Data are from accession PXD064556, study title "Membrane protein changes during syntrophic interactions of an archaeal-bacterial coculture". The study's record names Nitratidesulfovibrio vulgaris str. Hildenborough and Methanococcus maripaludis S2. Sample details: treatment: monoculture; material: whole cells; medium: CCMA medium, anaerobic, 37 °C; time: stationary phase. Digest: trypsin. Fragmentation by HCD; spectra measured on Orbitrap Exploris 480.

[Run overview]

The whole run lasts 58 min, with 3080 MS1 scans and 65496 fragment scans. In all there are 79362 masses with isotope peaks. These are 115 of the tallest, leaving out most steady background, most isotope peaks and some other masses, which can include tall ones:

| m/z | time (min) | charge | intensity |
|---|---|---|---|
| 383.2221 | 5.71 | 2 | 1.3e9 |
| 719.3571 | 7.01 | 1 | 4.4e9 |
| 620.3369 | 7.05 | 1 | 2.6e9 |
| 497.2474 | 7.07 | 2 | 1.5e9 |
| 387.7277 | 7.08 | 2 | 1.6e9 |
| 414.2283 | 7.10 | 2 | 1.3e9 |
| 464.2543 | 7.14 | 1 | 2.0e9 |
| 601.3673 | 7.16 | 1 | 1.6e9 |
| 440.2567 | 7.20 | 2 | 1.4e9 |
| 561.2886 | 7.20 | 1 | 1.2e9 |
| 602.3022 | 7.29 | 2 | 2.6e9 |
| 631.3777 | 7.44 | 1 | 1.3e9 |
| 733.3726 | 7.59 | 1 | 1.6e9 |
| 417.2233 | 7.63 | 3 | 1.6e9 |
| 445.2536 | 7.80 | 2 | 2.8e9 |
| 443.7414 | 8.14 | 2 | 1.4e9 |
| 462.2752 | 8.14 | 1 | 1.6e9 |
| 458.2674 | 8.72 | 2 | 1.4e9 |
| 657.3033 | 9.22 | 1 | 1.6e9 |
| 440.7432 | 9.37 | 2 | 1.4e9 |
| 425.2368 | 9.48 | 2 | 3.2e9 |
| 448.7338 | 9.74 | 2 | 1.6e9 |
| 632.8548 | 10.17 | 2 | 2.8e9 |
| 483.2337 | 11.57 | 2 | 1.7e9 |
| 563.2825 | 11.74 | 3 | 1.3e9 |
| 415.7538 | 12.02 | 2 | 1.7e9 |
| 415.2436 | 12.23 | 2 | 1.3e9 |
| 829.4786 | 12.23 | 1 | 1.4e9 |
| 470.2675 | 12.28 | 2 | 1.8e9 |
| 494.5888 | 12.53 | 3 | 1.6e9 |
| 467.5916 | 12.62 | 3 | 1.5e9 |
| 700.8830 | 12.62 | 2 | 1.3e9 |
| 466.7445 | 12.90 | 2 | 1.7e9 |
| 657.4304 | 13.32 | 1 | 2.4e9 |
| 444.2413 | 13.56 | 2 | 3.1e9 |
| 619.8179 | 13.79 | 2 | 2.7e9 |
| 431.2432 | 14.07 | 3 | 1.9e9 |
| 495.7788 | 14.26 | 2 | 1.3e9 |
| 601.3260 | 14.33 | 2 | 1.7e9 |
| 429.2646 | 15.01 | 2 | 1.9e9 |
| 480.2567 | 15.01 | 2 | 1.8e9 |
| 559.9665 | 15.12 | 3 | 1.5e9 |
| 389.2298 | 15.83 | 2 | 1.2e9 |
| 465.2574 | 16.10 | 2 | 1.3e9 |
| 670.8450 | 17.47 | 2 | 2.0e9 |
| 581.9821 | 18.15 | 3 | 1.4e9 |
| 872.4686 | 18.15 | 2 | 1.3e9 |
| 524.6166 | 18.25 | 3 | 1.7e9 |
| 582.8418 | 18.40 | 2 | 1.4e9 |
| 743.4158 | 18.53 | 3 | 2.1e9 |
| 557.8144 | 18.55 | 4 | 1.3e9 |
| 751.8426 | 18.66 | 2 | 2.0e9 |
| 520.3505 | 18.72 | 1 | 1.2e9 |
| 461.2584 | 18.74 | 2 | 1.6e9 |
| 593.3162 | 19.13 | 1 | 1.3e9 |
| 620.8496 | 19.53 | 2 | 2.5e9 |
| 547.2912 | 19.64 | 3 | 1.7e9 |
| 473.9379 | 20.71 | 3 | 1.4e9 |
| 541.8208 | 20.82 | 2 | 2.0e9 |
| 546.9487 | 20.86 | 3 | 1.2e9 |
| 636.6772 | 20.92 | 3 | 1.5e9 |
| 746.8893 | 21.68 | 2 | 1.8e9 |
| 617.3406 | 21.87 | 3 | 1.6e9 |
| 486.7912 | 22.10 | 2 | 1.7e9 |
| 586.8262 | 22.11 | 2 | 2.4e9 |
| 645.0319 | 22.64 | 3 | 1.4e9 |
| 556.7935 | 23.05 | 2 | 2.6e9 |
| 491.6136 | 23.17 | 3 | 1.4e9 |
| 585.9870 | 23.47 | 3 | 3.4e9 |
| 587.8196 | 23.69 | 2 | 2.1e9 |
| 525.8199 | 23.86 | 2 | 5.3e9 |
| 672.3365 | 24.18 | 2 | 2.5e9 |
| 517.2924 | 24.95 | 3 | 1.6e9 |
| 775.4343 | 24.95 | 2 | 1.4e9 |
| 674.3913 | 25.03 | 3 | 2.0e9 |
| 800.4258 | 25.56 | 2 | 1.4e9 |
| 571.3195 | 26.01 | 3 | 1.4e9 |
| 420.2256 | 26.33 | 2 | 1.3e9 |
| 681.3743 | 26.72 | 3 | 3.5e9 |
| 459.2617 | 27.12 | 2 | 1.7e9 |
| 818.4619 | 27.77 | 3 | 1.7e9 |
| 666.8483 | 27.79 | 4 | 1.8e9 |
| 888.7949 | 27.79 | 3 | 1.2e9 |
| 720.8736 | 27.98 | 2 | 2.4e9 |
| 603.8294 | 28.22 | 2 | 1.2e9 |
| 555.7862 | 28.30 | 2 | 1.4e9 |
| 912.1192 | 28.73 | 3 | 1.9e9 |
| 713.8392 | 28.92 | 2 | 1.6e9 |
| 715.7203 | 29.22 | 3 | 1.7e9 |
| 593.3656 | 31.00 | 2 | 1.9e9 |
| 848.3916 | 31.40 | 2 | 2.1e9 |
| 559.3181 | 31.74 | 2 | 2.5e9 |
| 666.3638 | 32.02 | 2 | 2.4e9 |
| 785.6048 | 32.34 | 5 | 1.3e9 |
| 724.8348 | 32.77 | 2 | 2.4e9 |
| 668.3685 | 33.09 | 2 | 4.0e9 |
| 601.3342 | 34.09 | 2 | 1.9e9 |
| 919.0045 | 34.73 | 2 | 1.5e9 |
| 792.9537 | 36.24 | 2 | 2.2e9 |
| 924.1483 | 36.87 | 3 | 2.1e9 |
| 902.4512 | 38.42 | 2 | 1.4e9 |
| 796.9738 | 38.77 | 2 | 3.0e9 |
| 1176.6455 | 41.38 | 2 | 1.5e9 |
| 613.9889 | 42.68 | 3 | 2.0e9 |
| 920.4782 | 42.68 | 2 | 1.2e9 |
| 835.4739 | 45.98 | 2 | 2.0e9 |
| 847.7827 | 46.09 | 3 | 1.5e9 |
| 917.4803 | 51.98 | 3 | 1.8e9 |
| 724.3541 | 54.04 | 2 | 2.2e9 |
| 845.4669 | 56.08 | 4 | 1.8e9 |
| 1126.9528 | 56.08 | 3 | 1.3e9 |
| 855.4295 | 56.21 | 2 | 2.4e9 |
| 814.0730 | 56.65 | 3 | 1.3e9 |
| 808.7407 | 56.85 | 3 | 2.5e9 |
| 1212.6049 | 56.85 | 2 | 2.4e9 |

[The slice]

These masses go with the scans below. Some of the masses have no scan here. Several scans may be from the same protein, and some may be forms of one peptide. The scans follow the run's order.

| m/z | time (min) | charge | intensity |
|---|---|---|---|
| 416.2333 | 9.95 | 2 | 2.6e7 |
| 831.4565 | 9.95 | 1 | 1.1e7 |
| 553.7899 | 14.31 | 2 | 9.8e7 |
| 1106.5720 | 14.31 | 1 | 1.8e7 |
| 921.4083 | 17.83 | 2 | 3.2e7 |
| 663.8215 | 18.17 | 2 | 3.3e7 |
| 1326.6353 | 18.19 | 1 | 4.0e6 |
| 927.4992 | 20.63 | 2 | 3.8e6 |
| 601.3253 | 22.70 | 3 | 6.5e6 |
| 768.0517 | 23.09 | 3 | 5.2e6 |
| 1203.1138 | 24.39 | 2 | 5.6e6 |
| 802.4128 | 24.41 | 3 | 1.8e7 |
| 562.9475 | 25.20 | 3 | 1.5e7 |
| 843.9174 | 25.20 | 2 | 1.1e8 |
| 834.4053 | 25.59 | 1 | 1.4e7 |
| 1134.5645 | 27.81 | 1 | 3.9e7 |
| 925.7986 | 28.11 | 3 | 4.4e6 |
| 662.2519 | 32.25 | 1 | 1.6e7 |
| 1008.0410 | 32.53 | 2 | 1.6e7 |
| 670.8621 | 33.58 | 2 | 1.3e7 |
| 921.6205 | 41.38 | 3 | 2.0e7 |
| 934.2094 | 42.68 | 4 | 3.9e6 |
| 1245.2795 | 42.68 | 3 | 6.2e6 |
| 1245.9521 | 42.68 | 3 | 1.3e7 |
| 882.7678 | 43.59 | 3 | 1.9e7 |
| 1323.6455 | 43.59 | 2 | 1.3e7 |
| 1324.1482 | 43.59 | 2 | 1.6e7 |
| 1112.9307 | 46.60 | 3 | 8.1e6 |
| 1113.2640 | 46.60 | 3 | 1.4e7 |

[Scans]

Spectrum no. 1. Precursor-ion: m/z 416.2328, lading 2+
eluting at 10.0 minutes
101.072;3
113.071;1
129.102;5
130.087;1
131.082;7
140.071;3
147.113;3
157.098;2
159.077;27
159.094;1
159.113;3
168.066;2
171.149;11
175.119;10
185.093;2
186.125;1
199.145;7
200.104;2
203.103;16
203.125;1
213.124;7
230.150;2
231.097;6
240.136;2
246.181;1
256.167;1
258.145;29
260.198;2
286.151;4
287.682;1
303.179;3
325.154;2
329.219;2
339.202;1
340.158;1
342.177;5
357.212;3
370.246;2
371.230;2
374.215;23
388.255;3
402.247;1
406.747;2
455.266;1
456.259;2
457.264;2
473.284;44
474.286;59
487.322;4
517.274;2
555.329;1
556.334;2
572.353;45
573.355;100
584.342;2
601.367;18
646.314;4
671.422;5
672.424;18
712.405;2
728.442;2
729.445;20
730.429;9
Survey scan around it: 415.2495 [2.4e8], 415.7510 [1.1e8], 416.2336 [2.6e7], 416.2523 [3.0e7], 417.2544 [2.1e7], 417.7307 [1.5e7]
Marked peaks: 147.113 is y1, 260.198 is y2, 388.255 is y3, 487.322 is y4, 601.367 is y5, 231.097 is b2, 129.102 is y1-H2O, 130.087 is y1-NH3, 370.246 is y3-H2O, 371.230 is y3-NH3, 584.342 is y5-NH3, 712.405 is y6-H2O, 203.103 is a2, 101.072 is Q immonium
Best hit: TENVQIK
Probability: 0.90
Other contenders: n/a
Protein: Uncharacterized protein (MMP1021, Q6LYH0)
Further peaks fit a co-eluting peptide: TGVVVAQR [z=2] - 159.077 is b2, 175.119 is y1, 258.145 is b3, 303.179 is y2, 357.212 is b4, 374.215 is y3, 473.284 is y4, 572.353 is y5, 671.422 is y6, 728.442 is y7

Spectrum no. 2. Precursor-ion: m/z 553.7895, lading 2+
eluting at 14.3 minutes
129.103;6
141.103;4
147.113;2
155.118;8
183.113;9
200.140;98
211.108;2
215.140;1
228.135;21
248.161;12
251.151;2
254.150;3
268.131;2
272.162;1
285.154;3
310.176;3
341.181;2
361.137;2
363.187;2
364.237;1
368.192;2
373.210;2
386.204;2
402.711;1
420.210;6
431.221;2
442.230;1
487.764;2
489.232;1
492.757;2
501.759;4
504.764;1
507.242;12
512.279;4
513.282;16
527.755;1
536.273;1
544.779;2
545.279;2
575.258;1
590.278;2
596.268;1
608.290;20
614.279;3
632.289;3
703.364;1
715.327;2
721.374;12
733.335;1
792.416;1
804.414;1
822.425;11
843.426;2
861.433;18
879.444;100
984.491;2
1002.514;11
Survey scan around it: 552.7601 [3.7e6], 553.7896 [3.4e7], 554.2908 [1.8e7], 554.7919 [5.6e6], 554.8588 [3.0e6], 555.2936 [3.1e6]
Marked peaks: 147.113 is y1, 248.161 is y2, 363.187 is y3, 420.210 is y4, 507.242 is y5, 608.290 is y6, 721.374 is y7, 822.425 is y8, 879.444 is y9, 228.135 is b2, 285.154 is b3, 386.204 is b4, 129.103 is y1-H2O, 489.232 is y5-H2O, 590.278 is y6-H2O, 703.364 is y7-H2O, 804.414 is y8-H2O, 402.711 is y8-H2O++, 861.433 is y9-H2O, 431.221 is y9-H2O++, 487.764 is y10-H2O++, 211.108 is b2-NH3, 268.131 is b3-NH3, 368.192 is b4-H2O, 200.140 is a2, 544.779 is p-H2O++, 545.279 is p-NH3++, 215.140 is internal TL, 254.150 is internal IGT-H2O, 272.162 is internal IGT, 361.137 is internal TSGD, 373.210 is internal GTLT
Best hit: NIGTLTSGDTK
Probability: 0.99
Other contenders: n/a
Protein: Uncharacterized protein (MMP1021, Q6LYH0)

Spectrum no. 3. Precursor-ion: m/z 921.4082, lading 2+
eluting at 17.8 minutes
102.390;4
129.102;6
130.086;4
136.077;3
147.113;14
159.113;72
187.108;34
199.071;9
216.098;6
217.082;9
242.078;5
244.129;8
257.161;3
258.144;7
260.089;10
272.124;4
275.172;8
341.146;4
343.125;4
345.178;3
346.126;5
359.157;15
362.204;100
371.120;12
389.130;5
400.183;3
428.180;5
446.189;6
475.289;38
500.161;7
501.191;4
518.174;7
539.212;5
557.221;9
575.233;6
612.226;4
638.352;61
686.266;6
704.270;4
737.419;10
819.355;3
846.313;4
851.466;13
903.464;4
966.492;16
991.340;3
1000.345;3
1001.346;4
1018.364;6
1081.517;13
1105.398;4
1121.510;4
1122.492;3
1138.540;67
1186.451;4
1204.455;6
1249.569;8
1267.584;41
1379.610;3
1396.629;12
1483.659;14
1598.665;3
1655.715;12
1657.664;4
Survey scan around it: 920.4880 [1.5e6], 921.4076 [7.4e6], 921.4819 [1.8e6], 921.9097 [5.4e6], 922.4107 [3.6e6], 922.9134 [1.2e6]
Marked peaks: 147.113 is y1, 275.172 is y2, 362.204 is y3, 475.289 is y4, 638.352 is y5, 737.419 is y6, 851.466 is y7, 966.492 is y8, 1081.517 is y9, 1138.540 is y10, 1267.584 is y11, 1396.629 is y12, 1483.659 is y13, 1655.715 is y15, 187.108 is b2, 244.129 is b3, 359.157 is b4, 446.189 is b5, 575.233 is b6, 704.270 is b7, 1105.398 is b11, 1204.455 is b12, 129.102 is y1-H2O, 130.086 is y1-NH3, 257.161 is y2-H2O, 258.144 is y2-NH3, 345.178 is y3-NH3, 1121.510 is y10-NH3, 1249.569 is y11-H2O, 1379.610 is y12-NH3, 819.355 is y15-H2O++, 341.146 is b4-H2O, 428.180 is b5-H2O, 557.221 is b6-H2O, 686.266 is b7-H2O, 1186.451 is b12-H2O, 159.113 is a2, 199.071 is internal SE-H2O, 216.098 is internal SQ, 217.082 is internal SE, 242.078 is internal GDS-H2O, 260.089 is internal GDS, 272.124 is internal VGD, 346.126 is internal SEE, 389.130 is internal GDSE, 136.077 is Y immonium
Best hit: SVGDSEEGDDNVYISQK
Probability: 0.99
Other contenders: n/a
Protein: Uncharacterized protein (MMP1021, Q6LYH0)

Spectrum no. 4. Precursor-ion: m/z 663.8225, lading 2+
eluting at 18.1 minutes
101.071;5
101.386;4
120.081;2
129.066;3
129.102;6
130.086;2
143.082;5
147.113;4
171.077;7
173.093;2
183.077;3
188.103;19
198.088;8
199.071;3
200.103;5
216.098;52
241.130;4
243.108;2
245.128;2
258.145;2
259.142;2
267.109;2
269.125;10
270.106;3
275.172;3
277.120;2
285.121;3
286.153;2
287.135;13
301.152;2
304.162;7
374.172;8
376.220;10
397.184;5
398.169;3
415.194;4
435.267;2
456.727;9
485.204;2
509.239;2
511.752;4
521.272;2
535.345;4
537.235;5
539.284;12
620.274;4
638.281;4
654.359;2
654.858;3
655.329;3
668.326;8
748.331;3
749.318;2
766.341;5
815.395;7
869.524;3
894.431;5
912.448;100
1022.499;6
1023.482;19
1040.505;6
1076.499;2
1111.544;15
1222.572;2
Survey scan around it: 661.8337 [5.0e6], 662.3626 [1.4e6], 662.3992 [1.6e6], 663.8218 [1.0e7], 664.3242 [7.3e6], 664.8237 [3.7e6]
Marked peaks: 147.113 is y1, 275.172 is y2, 376.220 is y3, 539.284 is y4, 668.326 is y5, 815.395 is y6, 912.448 is y7, 456.727 is y7++, 1040.505 is y8, 1111.544 is y9, 216.098 is b2, 287.135 is b3, 415.194 is b4, 129.102 is y1-H2O, 130.086 is y1-NH3, 258.145 is y2-NH3, 521.272 is y4-H2O, 894.431 is y7-H2O, 1022.499 is y8-H2O, 1023.482 is y8-NH3, 511.752 is y8-H2O++, 198.088 is b2-H2O, 199.071 is b2-NH3, 269.125 is b3-H2O, 270.106 is b3-NH3, 397.184 is b4-H2O, 398.169 is b4-NH3, 188.103 is a2, 259.142 is a3, 173.093 is internal TA, 200.103 is internal AQ, 245.128 is internal PF, 277.120 is internal FE, 301.152 is internal TAQ, 374.172 is internal PFE, 537.235 is internal PFEY, 638.281 is internal PFEYT, 766.341 is internal PFEYTQ, 101.071 is Q immonium, 120.081 is F immonium
Best hit: NTAQPFEYTQK
Probability: 0.99
Other contenders: n/a
Protein: Uncharacterized protein (MMP1021, Q6LYH0)

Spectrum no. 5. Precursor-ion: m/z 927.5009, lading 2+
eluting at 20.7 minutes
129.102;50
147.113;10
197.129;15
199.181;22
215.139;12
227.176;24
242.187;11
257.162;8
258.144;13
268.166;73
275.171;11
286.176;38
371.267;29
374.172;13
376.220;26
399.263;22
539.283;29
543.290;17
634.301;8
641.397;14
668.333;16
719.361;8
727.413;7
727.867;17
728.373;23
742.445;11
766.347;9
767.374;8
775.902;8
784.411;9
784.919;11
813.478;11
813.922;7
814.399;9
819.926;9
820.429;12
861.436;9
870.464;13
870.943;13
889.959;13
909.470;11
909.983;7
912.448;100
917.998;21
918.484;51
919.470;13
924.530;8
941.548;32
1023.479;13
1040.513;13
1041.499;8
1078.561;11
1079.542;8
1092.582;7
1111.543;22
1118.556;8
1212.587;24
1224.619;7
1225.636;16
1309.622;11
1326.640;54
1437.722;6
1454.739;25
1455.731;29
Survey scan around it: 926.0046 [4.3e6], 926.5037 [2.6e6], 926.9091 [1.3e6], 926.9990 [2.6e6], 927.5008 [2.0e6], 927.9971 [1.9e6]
Marked peaks: 147.113 is y1, 275.171 is y2, 376.220 is y3, 539.283 is y4, 668.333 is y5, 912.448 is y7, 1040.513 is y8, 1111.543 is y9, 1212.587 is y10, 1326.640 is y11, 1454.739 is y12, 727.867 is y12++, 784.411 is y13++, 819.926 is y14++, 870.464 is y15++, 215.139 is b2, 286.176 is b3, 399.263 is b4, 641.397 is b6, 742.445 is b7, 813.478 is b8, 941.548 is b9, 129.102 is y1-H2O, 257.162 is y2-H2O, 258.144 is y2-NH3, 1023.479 is y8-NH3, 1309.622 is y11-NH3, 1437.722 is y12-NH3, 719.361 is y12-NH3++, 775.902 is y13-NH3++, 861.436 is y15-H2O++, 197.129 is b2-H2O, 268.166 is b3-H2O, 924.530 is b9-NH3, 371.267 is a4, 917.998 is p-H2O++, 918.484 is p-NH3++, 242.187 is internal IK, 374.172 is internal PFE, 728.373 is y12++ isotope, 784.919 is y13++ isotope, 820.429 is y14++ isotope, 1455.731 is y12 isotope
Best hit: ITAIKNTAQPFEYTQK as its M+1 isotope
Probability: 0.99
Other contenders: n/a
Protein: Uncharacterized protein (MMP1021, Q6LYH0)

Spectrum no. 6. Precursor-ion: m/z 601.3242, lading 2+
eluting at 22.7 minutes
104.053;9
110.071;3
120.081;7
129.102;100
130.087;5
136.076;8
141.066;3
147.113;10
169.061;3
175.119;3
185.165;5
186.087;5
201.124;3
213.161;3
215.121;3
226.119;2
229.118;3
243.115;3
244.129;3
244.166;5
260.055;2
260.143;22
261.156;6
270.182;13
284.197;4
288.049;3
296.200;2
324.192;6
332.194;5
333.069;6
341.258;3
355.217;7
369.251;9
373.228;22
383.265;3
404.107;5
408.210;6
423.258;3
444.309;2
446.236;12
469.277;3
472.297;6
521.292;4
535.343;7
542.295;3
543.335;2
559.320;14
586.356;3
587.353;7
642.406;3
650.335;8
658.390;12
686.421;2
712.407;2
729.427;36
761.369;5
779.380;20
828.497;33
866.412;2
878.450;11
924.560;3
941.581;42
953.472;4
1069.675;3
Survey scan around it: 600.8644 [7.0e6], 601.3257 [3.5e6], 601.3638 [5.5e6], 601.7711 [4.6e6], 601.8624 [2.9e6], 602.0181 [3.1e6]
Marked peaks: no ion series assigned
Best hit: no reliable match
Some peaks fit a peptide that may have been co-isolated: MKLVAVLNANK [z=2] - 147.113 is y1, 260.143 is b2, 261.156 is y2, 332.194 is y3, 373.228 is b3, 446.236 is y4, 472.297 is b4, 543.335 is b5, 559.320 is y5, 658.390 is y6, 729.427 is y7, 828.497 is y8, 941.581 is y9, 1069.675 is y10

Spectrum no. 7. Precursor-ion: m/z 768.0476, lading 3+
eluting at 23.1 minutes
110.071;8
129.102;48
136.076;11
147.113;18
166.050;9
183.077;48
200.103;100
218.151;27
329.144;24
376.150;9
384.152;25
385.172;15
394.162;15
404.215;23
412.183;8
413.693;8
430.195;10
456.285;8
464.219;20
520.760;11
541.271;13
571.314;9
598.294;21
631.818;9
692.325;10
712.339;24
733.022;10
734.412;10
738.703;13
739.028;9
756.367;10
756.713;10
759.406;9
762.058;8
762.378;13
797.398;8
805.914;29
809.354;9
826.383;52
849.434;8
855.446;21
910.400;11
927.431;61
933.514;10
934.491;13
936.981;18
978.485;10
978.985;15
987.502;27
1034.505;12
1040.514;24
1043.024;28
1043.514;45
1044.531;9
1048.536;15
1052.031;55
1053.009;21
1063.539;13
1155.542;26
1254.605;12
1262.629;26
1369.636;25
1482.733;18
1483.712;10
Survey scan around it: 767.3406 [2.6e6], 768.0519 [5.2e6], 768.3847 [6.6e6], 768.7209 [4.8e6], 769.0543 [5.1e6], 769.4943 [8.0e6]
Marked peaks: 147.113 is y1, 218.151 is y2, 404.215 is y4, 541.271 is y5, 598.294 is y6, 712.339 is y7, 826.383 is y8, 413.693 is y8++, 927.431 is y9, 464.219 is y9++, 1040.514 is y10, 520.760 is y10++, 1155.542 is y11, 1254.605 is y12, 1369.636 is y13, 1482.733 is y14, 805.914 is y15++, 855.446 is y16++, 936.981 is y17++, 987.502 is y18++, 1052.031 is y19++, 200.103 is b2, 329.144 is b3, 430.195 is b4, 692.325 is b6, 933.514 is b8, 1048.536 is b9, 1262.629 is b11, 631.818 is b11++, 978.485 is b18++, 129.102 is y1-H2O, 809.354 is y8-NH3, 910.400 is y9-NH3, 797.398 is y15-NH3++, 978.985 is y18-NH3++, 1043.024 is y19-H2O++, 1043.514 is y19-NH3++, 183.077 is b2-NH3, 412.183 is b4-H2O, 762.378 is p-NH3+++, 376.150 is internal ETY-H2O, 394.162 is internal ETY, 456.285 is internal VKID, 110.071 is H immonium, 136.076 is Y immonium
Best hit: AQETYVKIDVDLTNNGHGEAK
Probability: 0.50
Other contenders: AQETYVKIDVDITNNGHGEAK (0.50)
These differ only by I and L, which have the same mass.
Protein: Uncharacterized protein (MMP1021, Q6LYH0)

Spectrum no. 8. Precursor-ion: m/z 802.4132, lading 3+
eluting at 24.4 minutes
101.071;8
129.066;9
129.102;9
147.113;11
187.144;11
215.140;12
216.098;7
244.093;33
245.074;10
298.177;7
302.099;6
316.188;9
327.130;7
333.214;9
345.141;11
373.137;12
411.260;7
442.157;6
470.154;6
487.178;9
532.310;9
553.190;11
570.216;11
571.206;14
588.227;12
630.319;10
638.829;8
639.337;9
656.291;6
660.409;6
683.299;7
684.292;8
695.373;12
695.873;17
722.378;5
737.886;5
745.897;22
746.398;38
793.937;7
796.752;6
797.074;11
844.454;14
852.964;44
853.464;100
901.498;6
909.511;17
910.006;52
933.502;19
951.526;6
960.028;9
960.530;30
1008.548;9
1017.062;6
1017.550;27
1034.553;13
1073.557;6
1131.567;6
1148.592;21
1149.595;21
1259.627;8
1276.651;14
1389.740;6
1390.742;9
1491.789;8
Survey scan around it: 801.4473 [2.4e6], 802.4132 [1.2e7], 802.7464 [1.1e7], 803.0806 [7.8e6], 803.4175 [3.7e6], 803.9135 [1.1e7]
Marked peaks: 147.113 is y1, 333.214 is y3, 532.310 is y5, 660.409 is y6, 933.502 is y9, 1034.553 is y10, 1148.592 is y11, 1276.651 is y12, 638.829 is y12++, 1389.740 is y13, 695.373 is y13++, 745.897 is y14++, 852.964 is y16++, 909.511 is y17++, 960.028 is y18++, 129.066 is b2, 244.093 is b3, 373.137 is b4, 487.178 is b5, 588.227 is b6, 129.102 is y1-H2O, 316.188 is y3-NH3, 1131.567 is y11-NH3, 1259.627 is y12-NH3, 630.319 is y12-NH3++, 844.454 is y16-NH3++, 470.154 is b5-NH3, 570.216 is b6-H2O, 571.206 is b6-NH3, 683.299 is b7-H2O, 684.292 is b7-NH3, 101.071 is a2, 216.098 is a3, 345.141 is a4, 187.144 is internal TI-CO, 215.140 is internal TI, 302.099 is internal GDE, 695.873 is y13++ isotope, 746.398 is y14++ isotope, 1149.595 is y11 isotope, 1390.742 is y13 isotope
Best hit: AGDENTITLTLQNTGSEKAQSVK
Probability: 0.99
Other contenders: n/a
Protein: Uncharacterized protein (MMP1021, Q6LYH0)

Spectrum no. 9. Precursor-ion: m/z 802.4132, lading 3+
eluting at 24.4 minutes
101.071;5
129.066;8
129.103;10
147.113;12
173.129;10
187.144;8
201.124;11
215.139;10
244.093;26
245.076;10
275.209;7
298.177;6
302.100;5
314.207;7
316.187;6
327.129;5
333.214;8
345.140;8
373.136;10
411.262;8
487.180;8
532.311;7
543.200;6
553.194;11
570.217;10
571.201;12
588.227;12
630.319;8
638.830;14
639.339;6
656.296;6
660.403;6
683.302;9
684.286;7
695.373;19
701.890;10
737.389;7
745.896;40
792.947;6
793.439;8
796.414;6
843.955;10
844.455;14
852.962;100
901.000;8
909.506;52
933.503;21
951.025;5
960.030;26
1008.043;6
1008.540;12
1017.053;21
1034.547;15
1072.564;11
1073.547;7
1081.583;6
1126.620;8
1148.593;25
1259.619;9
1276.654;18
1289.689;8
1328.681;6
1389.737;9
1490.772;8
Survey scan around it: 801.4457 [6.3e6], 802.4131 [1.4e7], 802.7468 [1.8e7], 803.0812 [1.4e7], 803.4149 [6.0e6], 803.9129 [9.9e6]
Same precursor as scan 8 and at about the same time. The peaks in common include that scan's y12, y12++, y13, y13++, y14++, y16++, y17++ and y18++.
Marked peaks: 147.113 is y1, 333.214 is y3, 532.311 is y5, 660.403 is y6, 933.503 is y9, 1034.547 is y10, 1148.593 is y11, 1276.654 is y12, 638.830 is y12++, 1389.737 is y13, 695.373 is y13++, 1490.772 is y14, 745.896 is y14++, 852.962 is y16++, 909.506 is y17++, 960.030 is y18++, 1017.053 is y19++, 129.066 is b2, 244.093 is b3, 373.136 is b4, 487.180 is b5, 588.227 is b6, 129.103 is y1-H2O, 316.187 is y3-NH3, 1259.619 is y12-NH3, 630.319 is y12-NH3++, 737.389 is y14-NH3++, 793.439 is y15-H2O++, 843.955 is y16-H2O++, 844.455 is y16-NH3++, 951.025 is y18-H2O++, 1008.043 is y19-H2O++, 1008.540 is y19-NH3++, 1072.564 is y20-H2O++, 570.217 is b6-H2O, 571.201 is b6-NH3, 683.302 is b7-H2O, 684.286 is b7-NH3, 101.071 is a2, 345.140 is a4, 796.414 is p-H2O+++, 187.144 is internal TI-CO, 215.139 is internal TI, 245.076 is internal DE, 302.100 is internal GDE
Best hit: AGDENTITLTLQNTGSEKAQSVK
Probability: 0.99
Other contenders: n/a
Protein: Uncharacterized protein (MMP1021, Q6LYH0)

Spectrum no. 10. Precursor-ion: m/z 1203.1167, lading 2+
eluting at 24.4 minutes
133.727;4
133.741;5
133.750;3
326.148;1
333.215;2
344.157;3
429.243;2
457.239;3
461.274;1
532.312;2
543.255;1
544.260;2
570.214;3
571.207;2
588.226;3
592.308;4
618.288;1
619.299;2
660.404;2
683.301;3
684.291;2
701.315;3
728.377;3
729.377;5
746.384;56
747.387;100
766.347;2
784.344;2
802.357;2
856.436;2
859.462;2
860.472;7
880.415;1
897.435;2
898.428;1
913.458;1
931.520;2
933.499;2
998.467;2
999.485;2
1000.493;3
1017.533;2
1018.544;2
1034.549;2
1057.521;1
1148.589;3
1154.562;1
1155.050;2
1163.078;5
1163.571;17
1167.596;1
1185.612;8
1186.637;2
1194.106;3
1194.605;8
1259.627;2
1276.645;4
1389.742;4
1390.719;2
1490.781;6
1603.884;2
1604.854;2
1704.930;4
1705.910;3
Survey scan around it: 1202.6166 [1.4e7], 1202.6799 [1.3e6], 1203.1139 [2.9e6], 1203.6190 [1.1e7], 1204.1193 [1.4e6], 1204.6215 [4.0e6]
The same neutral mass as scan 8, in a different charge state and at about the same time. Recurring here: scan 8's y3, y5, y6, y9, y10, y11, y12 and y13.
Marked peaks: 333.215 is y3, 461.274 is y4, 532.312 is y5, 660.404 is y6, 933.499 is y9, 1034.549 is y10, 1148.589 is y11, 1276.645 is y12, 1389.742 is y13, 1490.781 is y14, 1603.884 is y15, 1704.930 is y16, 1167.596 is y22++, 588.226 is b6, 701.315 is b7, 802.357 is b8, 859.462 is y8-NH3, 1017.533 is y10-NH3, 1259.627 is y12-NH3, 570.214 is b6-H2O, 571.207 is b6-NH3, 683.301 is b7-H2O, 684.291 is b7-NH3, 784.344 is b8-H2O, 897.435 is b9-H2O, 898.428 is b9-NH3, 998.467 is b10-H2O, 1194.106 is p-H2O++, 1194.605 is p-NH3++, 326.148 is internal QNT-H2O, 344.157 is internal QNT, 457.239 is internal TLQN, 1018.544 is y10-NH3 isotope
Best hit: AGDENTITLTLQNTGSEKAQSVK
Probability: 0.99
Other contenders: n/a
Protein: Uncharacterized protein (MMP1021, Q6LYH0)

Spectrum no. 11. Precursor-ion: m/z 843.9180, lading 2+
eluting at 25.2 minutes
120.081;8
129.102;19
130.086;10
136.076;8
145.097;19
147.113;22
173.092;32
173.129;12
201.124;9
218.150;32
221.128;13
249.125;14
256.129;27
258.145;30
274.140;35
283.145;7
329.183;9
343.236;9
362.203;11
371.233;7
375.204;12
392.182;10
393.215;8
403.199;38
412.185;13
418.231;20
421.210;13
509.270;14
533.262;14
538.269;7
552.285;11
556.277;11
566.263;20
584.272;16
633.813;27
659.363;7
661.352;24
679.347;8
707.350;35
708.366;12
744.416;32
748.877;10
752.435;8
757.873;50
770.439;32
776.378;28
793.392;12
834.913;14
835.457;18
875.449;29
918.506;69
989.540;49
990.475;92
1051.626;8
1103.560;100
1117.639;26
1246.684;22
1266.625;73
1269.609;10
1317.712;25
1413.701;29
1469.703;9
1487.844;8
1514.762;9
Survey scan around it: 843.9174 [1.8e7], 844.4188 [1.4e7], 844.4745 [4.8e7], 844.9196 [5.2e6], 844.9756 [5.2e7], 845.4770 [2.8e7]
Marked peaks: 147.113 is y1, 218.150 is y2, 418.231 is y4, 533.262 is y5, 661.352 is y6, 776.378 is y7, 875.449 is y8, 990.475 is y9, 1103.560 is y10, 552.285 is y10++, 1266.625 is y11, 633.813 is y11++, 1413.701 is y12, 707.350 is y12++, 757.873 is y13++, 793.392 is y14++, 173.092 is b2, 274.140 is b3, 421.210 is b4, 584.272 is b5, 1269.609 is b11, 129.102 is y1-H2O, 130.086 is y1-NH3, 201.124 is y2-NH3, 329.183 is y3-H2O, 256.129 is b3-H2O, 403.199 is b4-H2O, 566.263 is b5-H2O, 679.347 is b6-H2O, 145.097 is a2, 393.215 is a4, 556.277 is a5, 834.913 is p-H2O++, 221.128 is internal TF-CO, 249.125 is internal TF, 392.182 is internal YID, 412.185 is internal TFY, 120.081 is F immonium, 136.076 is Y immonium
Best hit: TATFYIDVDKDAEAK
Probability: 0.99
Other contenders: n/a
Protein: Uncharacterized protein (MMP1021, Q6LYH0)
Further peaks fit a co-eluting peptide: SIGLAEKAPIAQFSQK [z=2] - 258.145 is b3, 362.203 is y3, 509.270 is y4, 708.366 is y6, 770.439 is b8, 918.506 is y8, 989.540 is y9, 1117.639 is y10, 1246.684 is y11, 1317.712 is y12

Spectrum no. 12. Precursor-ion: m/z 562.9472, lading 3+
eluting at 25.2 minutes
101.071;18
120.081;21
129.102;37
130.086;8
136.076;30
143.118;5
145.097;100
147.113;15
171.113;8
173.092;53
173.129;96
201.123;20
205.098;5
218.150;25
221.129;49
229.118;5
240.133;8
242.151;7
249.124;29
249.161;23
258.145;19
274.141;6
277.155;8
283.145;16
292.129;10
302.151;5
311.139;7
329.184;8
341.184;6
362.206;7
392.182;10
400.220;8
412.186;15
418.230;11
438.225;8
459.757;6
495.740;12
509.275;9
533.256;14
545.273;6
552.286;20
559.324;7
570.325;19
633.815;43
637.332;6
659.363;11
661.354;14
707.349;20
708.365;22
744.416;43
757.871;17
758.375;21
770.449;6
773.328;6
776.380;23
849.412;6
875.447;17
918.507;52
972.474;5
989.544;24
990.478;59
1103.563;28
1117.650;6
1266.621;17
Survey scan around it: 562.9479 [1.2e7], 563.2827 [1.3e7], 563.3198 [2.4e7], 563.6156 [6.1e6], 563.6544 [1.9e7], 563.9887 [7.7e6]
The same neutral mass as scan 11, in a different charge state and at about the same time. The peaks in common include that scan's y8, y9, y10, y10++, y11, y11++, y12++ and y13++.
Marked peaks: 147.113 is y1, 218.150 is y2, 418.230 is y4, 533.256 is y5, 661.354 is y6, 776.380 is y7, 875.447 is y8, 438.225 is y8++, 990.478 is y9, 495.740 is y9++, 1103.563 is y10, 552.286 is y10++, 1266.621 is y11, 633.815 is y11++, 707.349 is y12++, 757.871 is y13++, 173.092 is b2, 274.141 is b3, 129.102 is y1-H2O, 130.086 is y1-NH3, 201.123 is y2-NH3, 329.184 is y3-H2O, 400.220 is y4-H2O, 758.375 is y7-H2O, 972.474 is y9-H2O, 145.097 is a2, 221.129 is internal TF-CO, 229.118 is internal ID, 249.124 is internal TF, 249.161 is internal YI-CO, 277.155 is internal YI, 283.145 is internal FY-CO, 311.139 is internal FY, 392.182 is internal YID, 412.186 is internal TFY, 120.081 is F immonium, 136.076 is Y immonium
Best hit: TATFYIDVDKDAEAK
Probability: 0.99
Other contenders: n/a
Protein: Uncharacterized protein (MMP1021, Q6LYH0)
Further peaks fit a co-eluting peptide: SIGLAEKAPIAQFSQK [z=3] - 258.145 is b3, 362.206 is y3, 509.275 is y4, 637.332 is y5, 708.365 is y6, 918.507 is y8, 989.544 is y9

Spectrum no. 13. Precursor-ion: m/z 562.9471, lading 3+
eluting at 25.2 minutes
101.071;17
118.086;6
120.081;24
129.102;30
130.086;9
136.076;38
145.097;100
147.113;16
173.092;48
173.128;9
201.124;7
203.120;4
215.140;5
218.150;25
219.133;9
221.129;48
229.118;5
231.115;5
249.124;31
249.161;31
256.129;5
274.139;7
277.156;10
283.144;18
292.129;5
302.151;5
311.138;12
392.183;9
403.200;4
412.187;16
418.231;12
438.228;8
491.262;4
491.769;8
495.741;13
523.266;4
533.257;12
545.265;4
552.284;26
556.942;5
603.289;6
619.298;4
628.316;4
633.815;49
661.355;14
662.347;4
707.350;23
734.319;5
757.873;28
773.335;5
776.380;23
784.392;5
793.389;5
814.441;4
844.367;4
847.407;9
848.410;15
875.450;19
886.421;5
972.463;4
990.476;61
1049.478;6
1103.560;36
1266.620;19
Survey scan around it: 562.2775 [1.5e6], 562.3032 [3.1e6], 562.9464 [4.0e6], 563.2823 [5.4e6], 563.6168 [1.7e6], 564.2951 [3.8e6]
The same precursor as scan 12 and at about the same time. Shared peaks include that scan's y9, y9++, y10, y10++, y11, y11++, y12++ and y13++.
Marked peaks: 147.113 is y1, 218.150 is y2, 418.231 is y4, 533.257 is y5, 661.355 is y6, 776.380 is y7, 875.450 is y8, 438.228 is y8++, 990.476 is y9, 495.741 is y9++, 1103.560 is y10, 552.284 is y10++, 1266.620 is y11, 633.815 is y11++, 707.350 is y12++, 757.873 is y13++, 793.389 is y14++, 173.092 is b2, 274.139 is b3, 129.102 is y1-H2O, 130.086 is y1-NH3, 201.124 is y2-NH3, 972.463 is y9-H2O, 784.392 is y14-H2O++, 256.129 is b3-H2O, 403.200 is b4-H2O, 145.097 is a2, 556.942 is p-H2O+++, 221.129 is internal TF-CO, 229.118 is internal ID, 231.115 is internal TF-H2O, 249.124 is internal TF, 249.161 is internal YI-CO, 277.156 is internal YI, 283.144 is internal FY-CO, 311.138 is internal FY, 392.183 is internal YID, 412.187 is internal TFY, 120.081 is F immonium, 136.076 is Y immonium
Best hit: TATFYIDVDKDAEAK
Probability: 0.99
Other contenders: n/a
Protein: Uncharacterized protein (MMP1021, Q6LYH0)

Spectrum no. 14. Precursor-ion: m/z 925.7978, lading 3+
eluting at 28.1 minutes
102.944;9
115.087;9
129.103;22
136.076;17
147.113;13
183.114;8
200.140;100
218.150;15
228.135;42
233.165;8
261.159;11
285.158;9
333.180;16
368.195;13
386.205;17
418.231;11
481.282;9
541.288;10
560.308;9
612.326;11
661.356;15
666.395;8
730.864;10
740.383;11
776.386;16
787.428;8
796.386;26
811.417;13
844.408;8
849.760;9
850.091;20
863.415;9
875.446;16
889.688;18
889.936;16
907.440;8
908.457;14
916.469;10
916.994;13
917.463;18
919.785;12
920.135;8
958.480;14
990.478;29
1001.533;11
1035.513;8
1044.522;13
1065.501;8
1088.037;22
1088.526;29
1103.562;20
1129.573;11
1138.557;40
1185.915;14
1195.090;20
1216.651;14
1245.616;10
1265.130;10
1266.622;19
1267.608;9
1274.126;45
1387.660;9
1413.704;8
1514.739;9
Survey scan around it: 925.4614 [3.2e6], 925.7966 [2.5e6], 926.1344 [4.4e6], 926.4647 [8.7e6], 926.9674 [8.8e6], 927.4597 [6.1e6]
Marked peaks: 147.113 is y1, 218.150 is y2, 418.231 is y4, 661.356 is y6, 776.386 is y7, 875.446 is y8, 990.478 is y9, 1103.562 is y10, 1266.622 is y11, 1413.704 is y12, 1514.739 is y13, 958.480 is y17++, 1044.522 is y19++, 1088.037 is y20++, 1138.557 is y21++, 1195.090 is y22++, 1245.616 is y23++, 1274.126 is y24++, 849.760 is y24+++, 228.135 is b2, 285.158 is b3, 386.205 is b4, 129.103 is y1-H2O, 1035.513 is y19-H2O++, 1265.130 is y24-H2O++, 368.195 is b4-H2O, 481.282 is b5-H2O, 200.140 is a2, 919.785 is p-NH3+++, 136.076 is Y immonium, 850.091 is y24+++ isotope
Best hit: NIGTLTSGDTKTATFYIDVDKDAEAK as its M+1 isotope
Probability: 0.99
Other contenders: n/a
Protein: Uncharacterized protein (MMP1021, Q6LYH0)

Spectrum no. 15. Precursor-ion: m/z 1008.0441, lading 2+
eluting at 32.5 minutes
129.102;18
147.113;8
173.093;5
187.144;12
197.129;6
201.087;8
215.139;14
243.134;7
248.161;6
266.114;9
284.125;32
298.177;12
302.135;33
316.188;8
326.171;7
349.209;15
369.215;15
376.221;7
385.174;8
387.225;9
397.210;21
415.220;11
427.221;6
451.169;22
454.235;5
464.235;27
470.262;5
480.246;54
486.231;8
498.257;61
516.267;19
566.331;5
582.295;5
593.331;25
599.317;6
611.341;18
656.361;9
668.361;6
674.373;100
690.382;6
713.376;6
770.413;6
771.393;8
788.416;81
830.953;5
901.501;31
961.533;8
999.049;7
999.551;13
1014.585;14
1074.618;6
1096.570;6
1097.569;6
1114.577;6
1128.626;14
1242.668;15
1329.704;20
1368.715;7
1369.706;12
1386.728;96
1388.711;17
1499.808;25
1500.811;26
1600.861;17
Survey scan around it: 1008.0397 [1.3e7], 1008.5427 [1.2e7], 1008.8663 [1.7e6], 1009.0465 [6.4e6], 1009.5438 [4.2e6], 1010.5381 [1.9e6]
Marked peaks: 147.113 is y1, 248.161 is y2, 349.209 is y3, 464.235 is y4, 674.373 is y6, 788.416 is y7, 901.501 is y8, 1014.585 is y9, 1128.626 is y10, 1242.668 is y11, 1329.704 is y12, 1386.728 is y13, 1499.808 is y14, 1600.861 is y15, 201.087 is b2, 302.135 is b3, 415.220 is b4, 516.267 is b5, 1114.577 is b11, 129.102 is y1-H2O, 656.361 is y6-H2O, 770.413 is y7-H2O, 771.393 is y7-NH3, 1368.715 is y13-H2O, 1369.706 is y13-NH3, 284.125 is b3-H2O, 397.210 is b4-H2O, 498.257 is b5-H2O, 611.341 is b6-H2O, 668.361 is b7-H2O, 1096.570 is b11-H2O, 173.093 is a2, 387.225 is a4, 187.144 is internal TL-CO, 197.129 is internal TL-H2O, 215.139 is internal TL, 298.177 is internal TLT-H2O, 316.188 is internal TLT, 326.171 is internal PID, 427.221 is internal PIDT, 1097.569 is b11-H2O isotope, 1500.811 is y14 isotope
Best hit: EATLTIGSNNLINPIDTTK
Probability: 0.99
Other contenders: n/a
Protein: Uncharacterized protein (MMP1021, Q6LYH0)

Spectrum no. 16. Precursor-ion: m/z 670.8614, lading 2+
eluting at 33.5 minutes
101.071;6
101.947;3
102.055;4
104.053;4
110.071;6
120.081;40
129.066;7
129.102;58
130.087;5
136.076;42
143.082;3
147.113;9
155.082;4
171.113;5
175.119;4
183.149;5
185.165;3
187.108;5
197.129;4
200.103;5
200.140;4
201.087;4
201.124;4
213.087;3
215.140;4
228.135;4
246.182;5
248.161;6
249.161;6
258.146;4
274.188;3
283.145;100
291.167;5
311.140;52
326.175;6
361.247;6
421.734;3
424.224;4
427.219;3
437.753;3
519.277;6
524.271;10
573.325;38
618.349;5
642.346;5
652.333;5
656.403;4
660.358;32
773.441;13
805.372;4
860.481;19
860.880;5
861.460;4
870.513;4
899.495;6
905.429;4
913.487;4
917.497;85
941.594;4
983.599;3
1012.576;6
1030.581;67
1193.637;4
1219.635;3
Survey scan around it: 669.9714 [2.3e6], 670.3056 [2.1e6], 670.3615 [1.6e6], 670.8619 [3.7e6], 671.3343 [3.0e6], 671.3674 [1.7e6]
Marked peaks: 147.113 is y1, 248.161 is y2, 361.247 is y3, 573.325 is y5, 660.358 is y6, 773.441 is y7, 860.481 is y8, 917.497 is y9, 1030.581 is y10, 1193.637 is y11, 311.140 is b2, 424.224 is b3, 129.102 is y1-H2O, 130.087 is y1-NH3, 642.346 is y6-H2O, 421.734 is y8-H2O++, 1012.576 is y10-H2O, 283.145 is a2, 171.113 is internal LG, 197.129 is internal IT-H2O, 201.124 is internal SL, 213.087 is internal PD, 215.140 is internal IT, 258.146 is internal LGS, 326.175 is internal PDI, 427.219 is internal PDIT, 120.081 is F immonium, 136.076 is Y immonium
Best hit: FYLGSLSPDITK
Probability: 0.99
Other contenders: n/a
Protein: Uncharacterized protein (MMP1021, Q6LYH0)

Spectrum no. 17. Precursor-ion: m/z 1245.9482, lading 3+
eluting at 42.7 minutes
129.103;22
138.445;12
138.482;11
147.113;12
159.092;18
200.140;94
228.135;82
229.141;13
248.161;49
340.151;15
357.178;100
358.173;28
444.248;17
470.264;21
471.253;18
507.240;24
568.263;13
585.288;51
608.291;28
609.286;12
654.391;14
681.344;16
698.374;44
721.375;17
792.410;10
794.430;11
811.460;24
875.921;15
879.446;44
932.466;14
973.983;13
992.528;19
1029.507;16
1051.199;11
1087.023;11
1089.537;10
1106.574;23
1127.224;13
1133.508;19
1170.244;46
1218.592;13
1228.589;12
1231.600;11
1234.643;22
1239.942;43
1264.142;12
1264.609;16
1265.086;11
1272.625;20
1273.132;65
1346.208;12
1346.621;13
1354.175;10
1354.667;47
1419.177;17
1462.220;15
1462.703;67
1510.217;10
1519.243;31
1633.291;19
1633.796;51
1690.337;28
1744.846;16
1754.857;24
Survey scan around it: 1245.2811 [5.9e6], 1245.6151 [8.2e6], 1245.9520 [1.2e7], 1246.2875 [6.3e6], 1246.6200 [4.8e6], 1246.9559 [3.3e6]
Marked peaks: 147.113 is y1, 248.161 is y2, 507.240 is y5, 608.291 is y6, 721.375 is y7, 879.446 is y9, 992.528 is y10, 1106.574 is y11, 792.410 is y15++, 1029.507 is y19++, 1087.023 is y20++, 1273.132 is y23++, 1354.667 is y24++, 1419.177 is y25++, 1462.703 is y26++, 1519.243 is y27++, 1633.291 is y29++, 228.135 is b2, 357.178 is b3, 470.264 is b4, 585.288 is b5, 698.374 is b6, 811.460 is b7, 129.103 is y1-H2O, 1089.537 is y11-NH3, 1264.609 is y23-NH3++, 1510.217 is y27-H2O++, 340.151 is b3-NH3, 568.263 is b5-NH3, 681.344 is b6-NH3, 794.430 is b7-NH3, 200.140 is a2, 1239.942 is p-NH3+++, 159.092 is W immonium, 1633.796 is y29++ isotope
Best hit: NIEIDLLSEYPFKDSWSNSN[Deamidated]FKNIGTLTSGDTK as its M+1 isotope
Probability: 0.60
Other contenders: NIEIDLLSEYPFKDSWSN[Deamidated]SNFKNIGTLTSGDTK as its M+1 isotope (0.25); anything else (0.15)
Protein: Uncharacterized protein (MMP1021, Q6LYH0)

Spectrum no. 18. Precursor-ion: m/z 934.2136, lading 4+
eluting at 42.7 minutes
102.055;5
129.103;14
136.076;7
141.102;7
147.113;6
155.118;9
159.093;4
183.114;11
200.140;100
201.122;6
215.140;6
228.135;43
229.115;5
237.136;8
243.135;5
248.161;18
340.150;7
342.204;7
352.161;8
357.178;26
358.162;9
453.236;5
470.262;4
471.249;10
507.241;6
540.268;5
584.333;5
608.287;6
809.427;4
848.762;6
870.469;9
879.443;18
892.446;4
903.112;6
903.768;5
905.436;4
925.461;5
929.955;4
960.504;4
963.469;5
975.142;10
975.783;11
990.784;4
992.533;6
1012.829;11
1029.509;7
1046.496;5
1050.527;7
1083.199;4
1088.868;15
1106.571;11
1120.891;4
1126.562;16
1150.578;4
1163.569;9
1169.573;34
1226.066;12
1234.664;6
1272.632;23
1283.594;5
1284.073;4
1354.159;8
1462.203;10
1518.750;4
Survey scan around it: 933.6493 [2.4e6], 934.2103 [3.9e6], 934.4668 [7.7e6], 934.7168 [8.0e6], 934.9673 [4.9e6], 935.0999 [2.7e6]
Relative to scan 2, this peptide measures about 2627.26 Da heavier. Shared peaks include that scan's b2, y1, y2, y5, y6 and y9.
Marked peaks: 147.113 is y1, 248.161 is y2, 507.241 is y5, 608.287 is y6, 879.443 is y9, 992.533 is y10, 1106.571 is y11, 1234.664 is y12, 892.446 is y17++, 1150.578 is y21++, 1272.632 is y23++, 848.762 is y23+++, 1354.159 is y24++, 903.112 is y24+++, 1462.203 is y26++, 975.142 is y26+++, 1518.750 is y27++, 1012.829 is y27+++, 1050.527 is y28+++, 1088.868 is y29+++, 1126.562 is y30+++, 1169.573 is y31+++, 228.135 is b2, 357.178 is b3, 470.262 is b4, 129.103 is y1-H2O, 340.150 is b3-NH3, 453.236 is b4-NH3, 200.140 is a2, 929.955 is p-NH3++++, 183.114 is internal LS-H2O, 201.122 is internal LS, 215.140 is internal TL, 243.135 is internal IE, 342.204 is internal IDL, 358.162 is internal EID, 471.249 is internal IEID, 102.055 is E immonium, 136.076 is Y immonium, 159.093 is W immonium
Best hit: NIEIDLLSEYPFKDSWSNSNFKNIGTLTSGDTK
Probability: 0.99
Other contenders: n/a
Protein: Uncharacterized protein (MMP1021, Q6LYH0)

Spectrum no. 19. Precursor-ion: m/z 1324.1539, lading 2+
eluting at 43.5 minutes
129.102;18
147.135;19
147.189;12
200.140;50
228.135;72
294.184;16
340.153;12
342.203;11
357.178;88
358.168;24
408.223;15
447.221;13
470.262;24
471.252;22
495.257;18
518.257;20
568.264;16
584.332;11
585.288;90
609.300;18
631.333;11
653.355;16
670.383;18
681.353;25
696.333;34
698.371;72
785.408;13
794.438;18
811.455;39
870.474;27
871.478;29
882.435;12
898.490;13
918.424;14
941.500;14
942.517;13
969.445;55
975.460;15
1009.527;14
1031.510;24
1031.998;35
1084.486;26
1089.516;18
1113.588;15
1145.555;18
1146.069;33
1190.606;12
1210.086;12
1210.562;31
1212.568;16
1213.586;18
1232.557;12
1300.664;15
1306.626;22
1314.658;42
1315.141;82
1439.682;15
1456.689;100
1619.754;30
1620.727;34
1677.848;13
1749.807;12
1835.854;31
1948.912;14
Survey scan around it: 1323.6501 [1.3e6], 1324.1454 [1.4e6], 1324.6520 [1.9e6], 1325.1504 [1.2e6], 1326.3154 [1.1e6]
Marked peaks: 294.184 is y2, 408.223 is y3, 495.257 is y4, 609.300 is y5, 696.333 is y6, 969.445 is y8, 1084.486 is y9, 1212.568 is y10, 1456.689 is y12, 1619.754 is y13, 1835.854 is y15, 918.424 is y15++, 1948.912 is y16, 1031.510 is y17++, 1145.555 is y19++, 1210.086 is y20++, 228.135 is b2, 357.178 is b3, 470.262 is b4, 585.288 is b5, 698.371 is b6, 811.455 is b7, 898.490 is b8, 1190.606 is b10, 1677.848 is b14, 129.102 is y1-H2O, 1439.682 is y12-NH3, 340.153 is b3-NH3, 568.264 is b5-NH3, 681.353 is b6-NH3, 794.438 is b7-NH3, 1009.527 is b9-H2O, 200.140 is a2, 670.383 is a6, 1314.658 is p-H2O++, 1315.141 is p-NH3++, 342.203 is internal IDL
Best hit: NIEIDLLSEYPFKDSWSNSNFK as its M+1 isotope
Probability: 0.99
Other contenders: n/a
Protein: Uncharacterized protein (MMP1021, Q6LYH0)

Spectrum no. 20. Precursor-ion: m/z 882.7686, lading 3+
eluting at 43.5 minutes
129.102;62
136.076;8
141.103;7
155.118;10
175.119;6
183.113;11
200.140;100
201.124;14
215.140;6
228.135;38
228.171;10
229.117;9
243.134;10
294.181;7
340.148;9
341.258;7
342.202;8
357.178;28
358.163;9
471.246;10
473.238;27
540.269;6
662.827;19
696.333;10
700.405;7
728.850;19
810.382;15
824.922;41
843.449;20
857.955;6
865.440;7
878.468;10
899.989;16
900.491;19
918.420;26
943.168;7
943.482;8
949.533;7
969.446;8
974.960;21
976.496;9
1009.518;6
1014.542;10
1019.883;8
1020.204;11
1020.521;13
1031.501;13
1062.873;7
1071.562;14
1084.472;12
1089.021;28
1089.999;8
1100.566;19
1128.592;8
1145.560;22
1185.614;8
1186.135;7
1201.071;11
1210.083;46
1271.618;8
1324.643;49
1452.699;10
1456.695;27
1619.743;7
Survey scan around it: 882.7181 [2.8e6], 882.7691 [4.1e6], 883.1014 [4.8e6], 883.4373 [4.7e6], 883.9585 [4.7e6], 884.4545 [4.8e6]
Against scan 18, this peptide measures about 1087.54 Da lighter. The peaks in common include that scan's b2 and b3. Shifted by that mass, divided by the ion's charge: that scan's y23++ to 728.850 (y12++ here), y24++ to 810.382 (y13++ here), y26++ to 918.420 (y15++ here), y27++ to 974.960 (y16++ here).
Marked peaks: 294.181 is y2, 696.333 is y6, 969.446 is y8, 1084.472 is y9, 1456.695 is y12, 728.850 is y12++, 1619.743 is y13, 810.382 is y13++, 918.420 is y15++, 974.960 is y16++, 1031.501 is y17++, 1089.021 is y18++, 1145.560 is y19++, 1210.083 is y20++, 228.135 is b2, 357.178 is b3, 129.102 is y1-H2O, 1201.071 is y20-H2O++, 340.148 is b3-NH3, 1009.518 is b9-H2O, 200.140 is a2, 183.113 is internal LS-H2O, 201.124 is internal LS, 215.140 is internal IE-CO, 229.117 is internal ID, 243.134 is internal IE, 342.202 is internal IDL, 358.163 is internal EID, 471.246 is internal IEID, 136.076 is Y immonium
Best hit: NIEIDLLSEYPFKDSWSNSNFK
Probability: 0.99
Other contenders: n/a
Protein: Uncharacterized protein (MMP1021, Q6LYH0)

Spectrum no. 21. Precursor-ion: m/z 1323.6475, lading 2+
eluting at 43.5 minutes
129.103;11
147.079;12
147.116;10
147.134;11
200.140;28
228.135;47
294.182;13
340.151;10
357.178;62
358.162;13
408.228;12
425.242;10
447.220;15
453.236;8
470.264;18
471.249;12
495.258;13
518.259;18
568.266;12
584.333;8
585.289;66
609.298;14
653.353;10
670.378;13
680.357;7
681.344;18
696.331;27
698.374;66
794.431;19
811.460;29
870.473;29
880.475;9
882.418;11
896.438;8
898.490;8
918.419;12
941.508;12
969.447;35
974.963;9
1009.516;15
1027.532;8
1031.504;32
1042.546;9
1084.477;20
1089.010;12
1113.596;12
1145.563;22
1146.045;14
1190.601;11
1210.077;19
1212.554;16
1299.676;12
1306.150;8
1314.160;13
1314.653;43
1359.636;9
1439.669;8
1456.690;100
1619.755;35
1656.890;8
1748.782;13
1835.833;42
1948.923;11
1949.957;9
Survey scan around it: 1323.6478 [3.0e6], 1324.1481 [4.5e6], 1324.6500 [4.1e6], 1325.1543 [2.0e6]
Same neutral mass as scan 20, at another charge and at about the same time. Shared peaks include that scan's y12, y13, y15++, y16++, y17++, y18++, y19++ and y20++.
Marked peaks: 147.116 is y1, 294.182 is y2, 408.228 is y3, 495.258 is y4, 609.298 is y5, 696.331 is y6, 882.418 is y7, 969.447 is y8, 1084.477 is y9, 1212.554 is y10, 1359.636 is y11, 1456.690 is y12, 1619.755 is y13, 1748.782 is y14, 1835.833 is y15, 918.419 is y15++, 1948.923 is y16, 974.963 is y16++, 1031.504 is y17++, 1089.010 is y18++, 1145.563 is y19++, 1210.077 is y20++, 228.135 is b2, 357.178 is b3, 470.264 is b4, 585.289 is b5, 698.374 is b6, 811.460 is b7, 898.490 is b8, 1027.532 is b9, 1190.601 is b10, 129.103 is y1-H2O, 1439.669 is y12-NH3, 340.151 is b3-NH3, 453.236 is b4-NH3, 568.266 is b5-NH3, 680.357 is b6-H2O, 681.344 is b6-NH3, 794.431 is b7-NH3, 880.475 is b8-H2O, 1009.516 is b9-H2O, 200.140 is a2, 670.378 is a6, 1314.653 is p-H2O++, 358.162 is internal EID, 471.249 is internal IEID
Best hit: NIEIDLLSEYPFKDSWSNSNFK
Probability: 0.99
Other contenders: n/a
Protein: Uncharacterized protein (MMP1021, Q6LYH0)

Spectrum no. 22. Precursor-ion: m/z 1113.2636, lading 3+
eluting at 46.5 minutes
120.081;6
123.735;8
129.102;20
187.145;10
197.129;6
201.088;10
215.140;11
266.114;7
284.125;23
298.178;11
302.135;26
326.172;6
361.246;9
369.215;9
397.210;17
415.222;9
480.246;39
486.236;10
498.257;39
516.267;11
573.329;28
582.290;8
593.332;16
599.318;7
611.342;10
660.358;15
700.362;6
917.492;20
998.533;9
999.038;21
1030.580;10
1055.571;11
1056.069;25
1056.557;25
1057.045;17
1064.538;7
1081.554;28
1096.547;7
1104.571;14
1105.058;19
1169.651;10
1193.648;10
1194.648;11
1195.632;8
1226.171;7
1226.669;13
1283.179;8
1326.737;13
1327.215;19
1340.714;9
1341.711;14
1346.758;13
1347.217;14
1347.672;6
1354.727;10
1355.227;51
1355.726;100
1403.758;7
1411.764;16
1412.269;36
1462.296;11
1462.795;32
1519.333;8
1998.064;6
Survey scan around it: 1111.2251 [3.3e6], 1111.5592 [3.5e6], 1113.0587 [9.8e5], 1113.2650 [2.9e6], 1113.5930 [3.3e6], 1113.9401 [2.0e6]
Against scan 16, the neutral mass is about 1997.06 Da heavier. Recurring here: that scan's y3, y5, y6, y9, y10 and y11.
Marked peaks: 361.246 is y3, 573.329 is y5, 660.358 is y6, 917.492 is y9, 1030.580 is y10, 1193.648 is y11, 1340.714 is y12, 998.533 is y18++, 1055.571 is y19++, 1226.171 is y22++, 1355.227 is y25++, 1411.764 is y26++, 1462.296 is y27++, 201.088 is b2, 302.135 is b3, 415.222 is b4, 516.267 is b5, 1998.064 is b19, 1283.179 is b24++, 129.102 is y1-H2O, 284.125 is b3-H2O, 397.210 is b4-H2O, 498.257 is b5-H2O, 611.342 is b6-H2O, 1064.538 is b20-NH3++, 298.178 is internal LSP, 326.172 is internal PID, 120.081 is F immonium, 999.038 is y18++ isotope, 1056.069 is y19++ isotope, 1194.648 is y11 isotope, 1226.669 is y22++ isotope, 1341.711 is y12 isotope, 1355.726 is y25++ isotope, 1412.269 is y26++ isotope, 1462.795 is y27++ isotope
Best hit: EATLTIGSNDLINPIDTTKFYLGSLSPDITK
Probability: 0.90
Other contenders: n/a
Protein: Uncharacterized protein (MMP1021, Q6LYH0) (or a close relative)

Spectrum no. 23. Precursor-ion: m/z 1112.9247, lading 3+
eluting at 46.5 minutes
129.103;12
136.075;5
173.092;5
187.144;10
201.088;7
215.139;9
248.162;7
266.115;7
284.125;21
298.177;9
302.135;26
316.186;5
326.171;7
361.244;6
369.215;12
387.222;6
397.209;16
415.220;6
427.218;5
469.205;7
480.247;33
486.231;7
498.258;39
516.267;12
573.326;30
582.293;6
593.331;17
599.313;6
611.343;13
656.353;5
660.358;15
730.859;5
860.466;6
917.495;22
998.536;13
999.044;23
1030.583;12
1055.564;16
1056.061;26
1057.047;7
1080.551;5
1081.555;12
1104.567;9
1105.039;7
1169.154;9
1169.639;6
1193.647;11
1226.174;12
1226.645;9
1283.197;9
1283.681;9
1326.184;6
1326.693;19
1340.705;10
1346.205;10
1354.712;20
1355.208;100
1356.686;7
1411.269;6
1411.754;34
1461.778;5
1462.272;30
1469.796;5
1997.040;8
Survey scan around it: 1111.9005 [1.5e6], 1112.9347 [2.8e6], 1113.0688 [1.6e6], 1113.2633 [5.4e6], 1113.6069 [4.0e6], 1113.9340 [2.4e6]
Relative to scan 15, this peptide measures about 1321.68 Da heavier. Shared peaks include scan 15's b2, b3, b4, b5 and y2.
Marked peaks: 248.162 is y2, 361.244 is y3, 573.326 is y5, 660.358 is y6, 387.222 is y7++, 860.466 is y8, 917.495 is y9, 1030.583 is y10, 1193.647 is y11, 1340.705 is y12, 998.536 is y18++, 1055.564 is y19++, 1326.184 is y24++, 1354.712 is y25++, 1411.269 is y26++, 1461.778 is y27++, 201.088 is b2, 302.135 is b3, 415.220 is b4, 516.267 is b5, 1997.040 is b19, 999.044 is b19++, 129.103 is y1-H2O, 1346.205 is y25-NH3++, 284.125 is b3-H2O, 397.209 is b4-H2O, 498.258 is b5-H2O, 611.343 is b6-H2O, 173.092 is a2, 187.144 is internal TL-CO, 215.139 is internal TL, 298.177 is internal LSP, 316.186 is internal TLT, 326.171 is internal PID, 427.218 is internal PIDT, 136.075 is Y immonium, 1056.061 is y19++ isotope, 1326.693 is y24++ isotope
Best hit: EATLTIGSNNLINPIDTTKFYLGSLSPDITK
Probability: 0.99
Other contenders: n/a
Protein: Uncharacterized protein (MMP1021, Q6LYH0)

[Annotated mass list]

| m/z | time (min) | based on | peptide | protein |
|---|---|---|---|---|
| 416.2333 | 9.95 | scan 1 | TENVQIK | Uncharacterized protein (Q6LYH0) |
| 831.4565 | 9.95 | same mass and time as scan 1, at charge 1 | TENVQIK | Uncharacterized protein (Q6LYH0) |
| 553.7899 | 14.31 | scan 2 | NIGTLTSGDTK | Uncharacterized protein (Q6LYH0) |
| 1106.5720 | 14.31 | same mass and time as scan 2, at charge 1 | NIGTLTSGDTK | Uncharacterized protein (Q6LYH0) |
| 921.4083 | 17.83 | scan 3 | SVGDSEEGDDNVYISQK | Uncharacterized protein (Q6LYH0) |
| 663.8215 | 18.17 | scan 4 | NTAQPFEYTQK | Uncharacterized protein (Q6LYH0) |
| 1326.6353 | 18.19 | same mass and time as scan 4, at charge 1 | NTAQPFEYTQK | Uncharacterized protein (Q6LYH0) |
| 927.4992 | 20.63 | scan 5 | ITAIKNTAQPFEYTQK as its M+1 isotope | Uncharacterized protein (Q6LYH0) |
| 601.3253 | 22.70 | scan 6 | unknown | - |
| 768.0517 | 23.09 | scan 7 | AQETYVKIDVDLTNNGHGEAK (I or L uncertain) | Uncharacterized protein (Q6LYH0) |
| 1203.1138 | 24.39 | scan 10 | AGDENTITLTLQNTGSEKAQSVK | Uncharacterized protein (Q6LYH0) |
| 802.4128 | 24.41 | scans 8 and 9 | AGDENTITLTLQNTGSEKAQSVK | Uncharacterized protein (Q6LYH0) |
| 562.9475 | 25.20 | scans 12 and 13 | TATFYIDVDKDAEAK | Uncharacterized protein (Q6LYH0) |
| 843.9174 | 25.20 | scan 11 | TATFYIDVDKDAEAK | Uncharacterized protein (Q6LYH0) |
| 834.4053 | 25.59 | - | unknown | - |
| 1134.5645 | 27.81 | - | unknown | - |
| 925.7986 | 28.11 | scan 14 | NIGTLTSGDTKTATFYIDVDKDAEAK as its M+1 isotope | Uncharacterized protein (Q6LYH0) |
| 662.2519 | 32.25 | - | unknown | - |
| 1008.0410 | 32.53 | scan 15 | EATLTIGSNNLINPIDTTK | Uncharacterized protein (Q6LYH0) |
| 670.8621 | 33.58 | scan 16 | FYLGSLSPDITK | Uncharacterized protein (Q6LYH0) |
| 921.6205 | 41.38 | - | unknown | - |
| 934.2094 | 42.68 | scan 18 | NIEIDLLSEYPFKDSWSNSNFKNIGTLTSGDTK | Uncharacterized protein (Q6LYH0) |
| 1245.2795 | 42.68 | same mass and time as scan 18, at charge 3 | NIEIDLLSEYPFKDSWSNSNFKNIGTLTSGDTK | Uncharacterized protein (Q6LYH0) |
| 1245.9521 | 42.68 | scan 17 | NIEIDLLSEYPFKDSWSNSN[Deamidated]FKNIGTLTSGDTK as its M+1 isotope (uncertain) | Uncharacterized protein (Q6LYH0) |
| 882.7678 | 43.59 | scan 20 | NIEIDLLSEYPFKDSWSNSNFK | Uncharacterized protein (Q6LYH0) |
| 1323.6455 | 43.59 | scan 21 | NIEIDLLSEYPFKDSWSNSNFK | Uncharacterized protein (Q6LYH0) |
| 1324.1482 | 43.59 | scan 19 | NIEIDLLSEYPFKDSWSNSNFK as its M+1 isotope | Uncharacterized protein (Q6LYH0) |
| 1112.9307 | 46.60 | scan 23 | EATLTIGSNNLINPIDTTKFYLGSLSPDITK | Uncharacterized protein (Q6LYH0) |
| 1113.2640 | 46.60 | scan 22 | EATLTIGSNDLINPIDTTKFYLGSLSPDITK | Uncharacterized protein (Q6LYH0) (or a close relative) |

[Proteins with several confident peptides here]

- Scans 1, 2, 3, 4, 5, 7, 8, 9, 10, 11, 12, 13, 14, 15, 16, 17, 18, 19, 20, 21, 22 and 23: 15 peptides of Uncharacterized protein (MMP1021, Q6LYH0). These scans cover residues 164-170, 181-211, 274-342, 387-425 and 463-479 of its 523 residues. 1 of the peptides could also come from a close relative.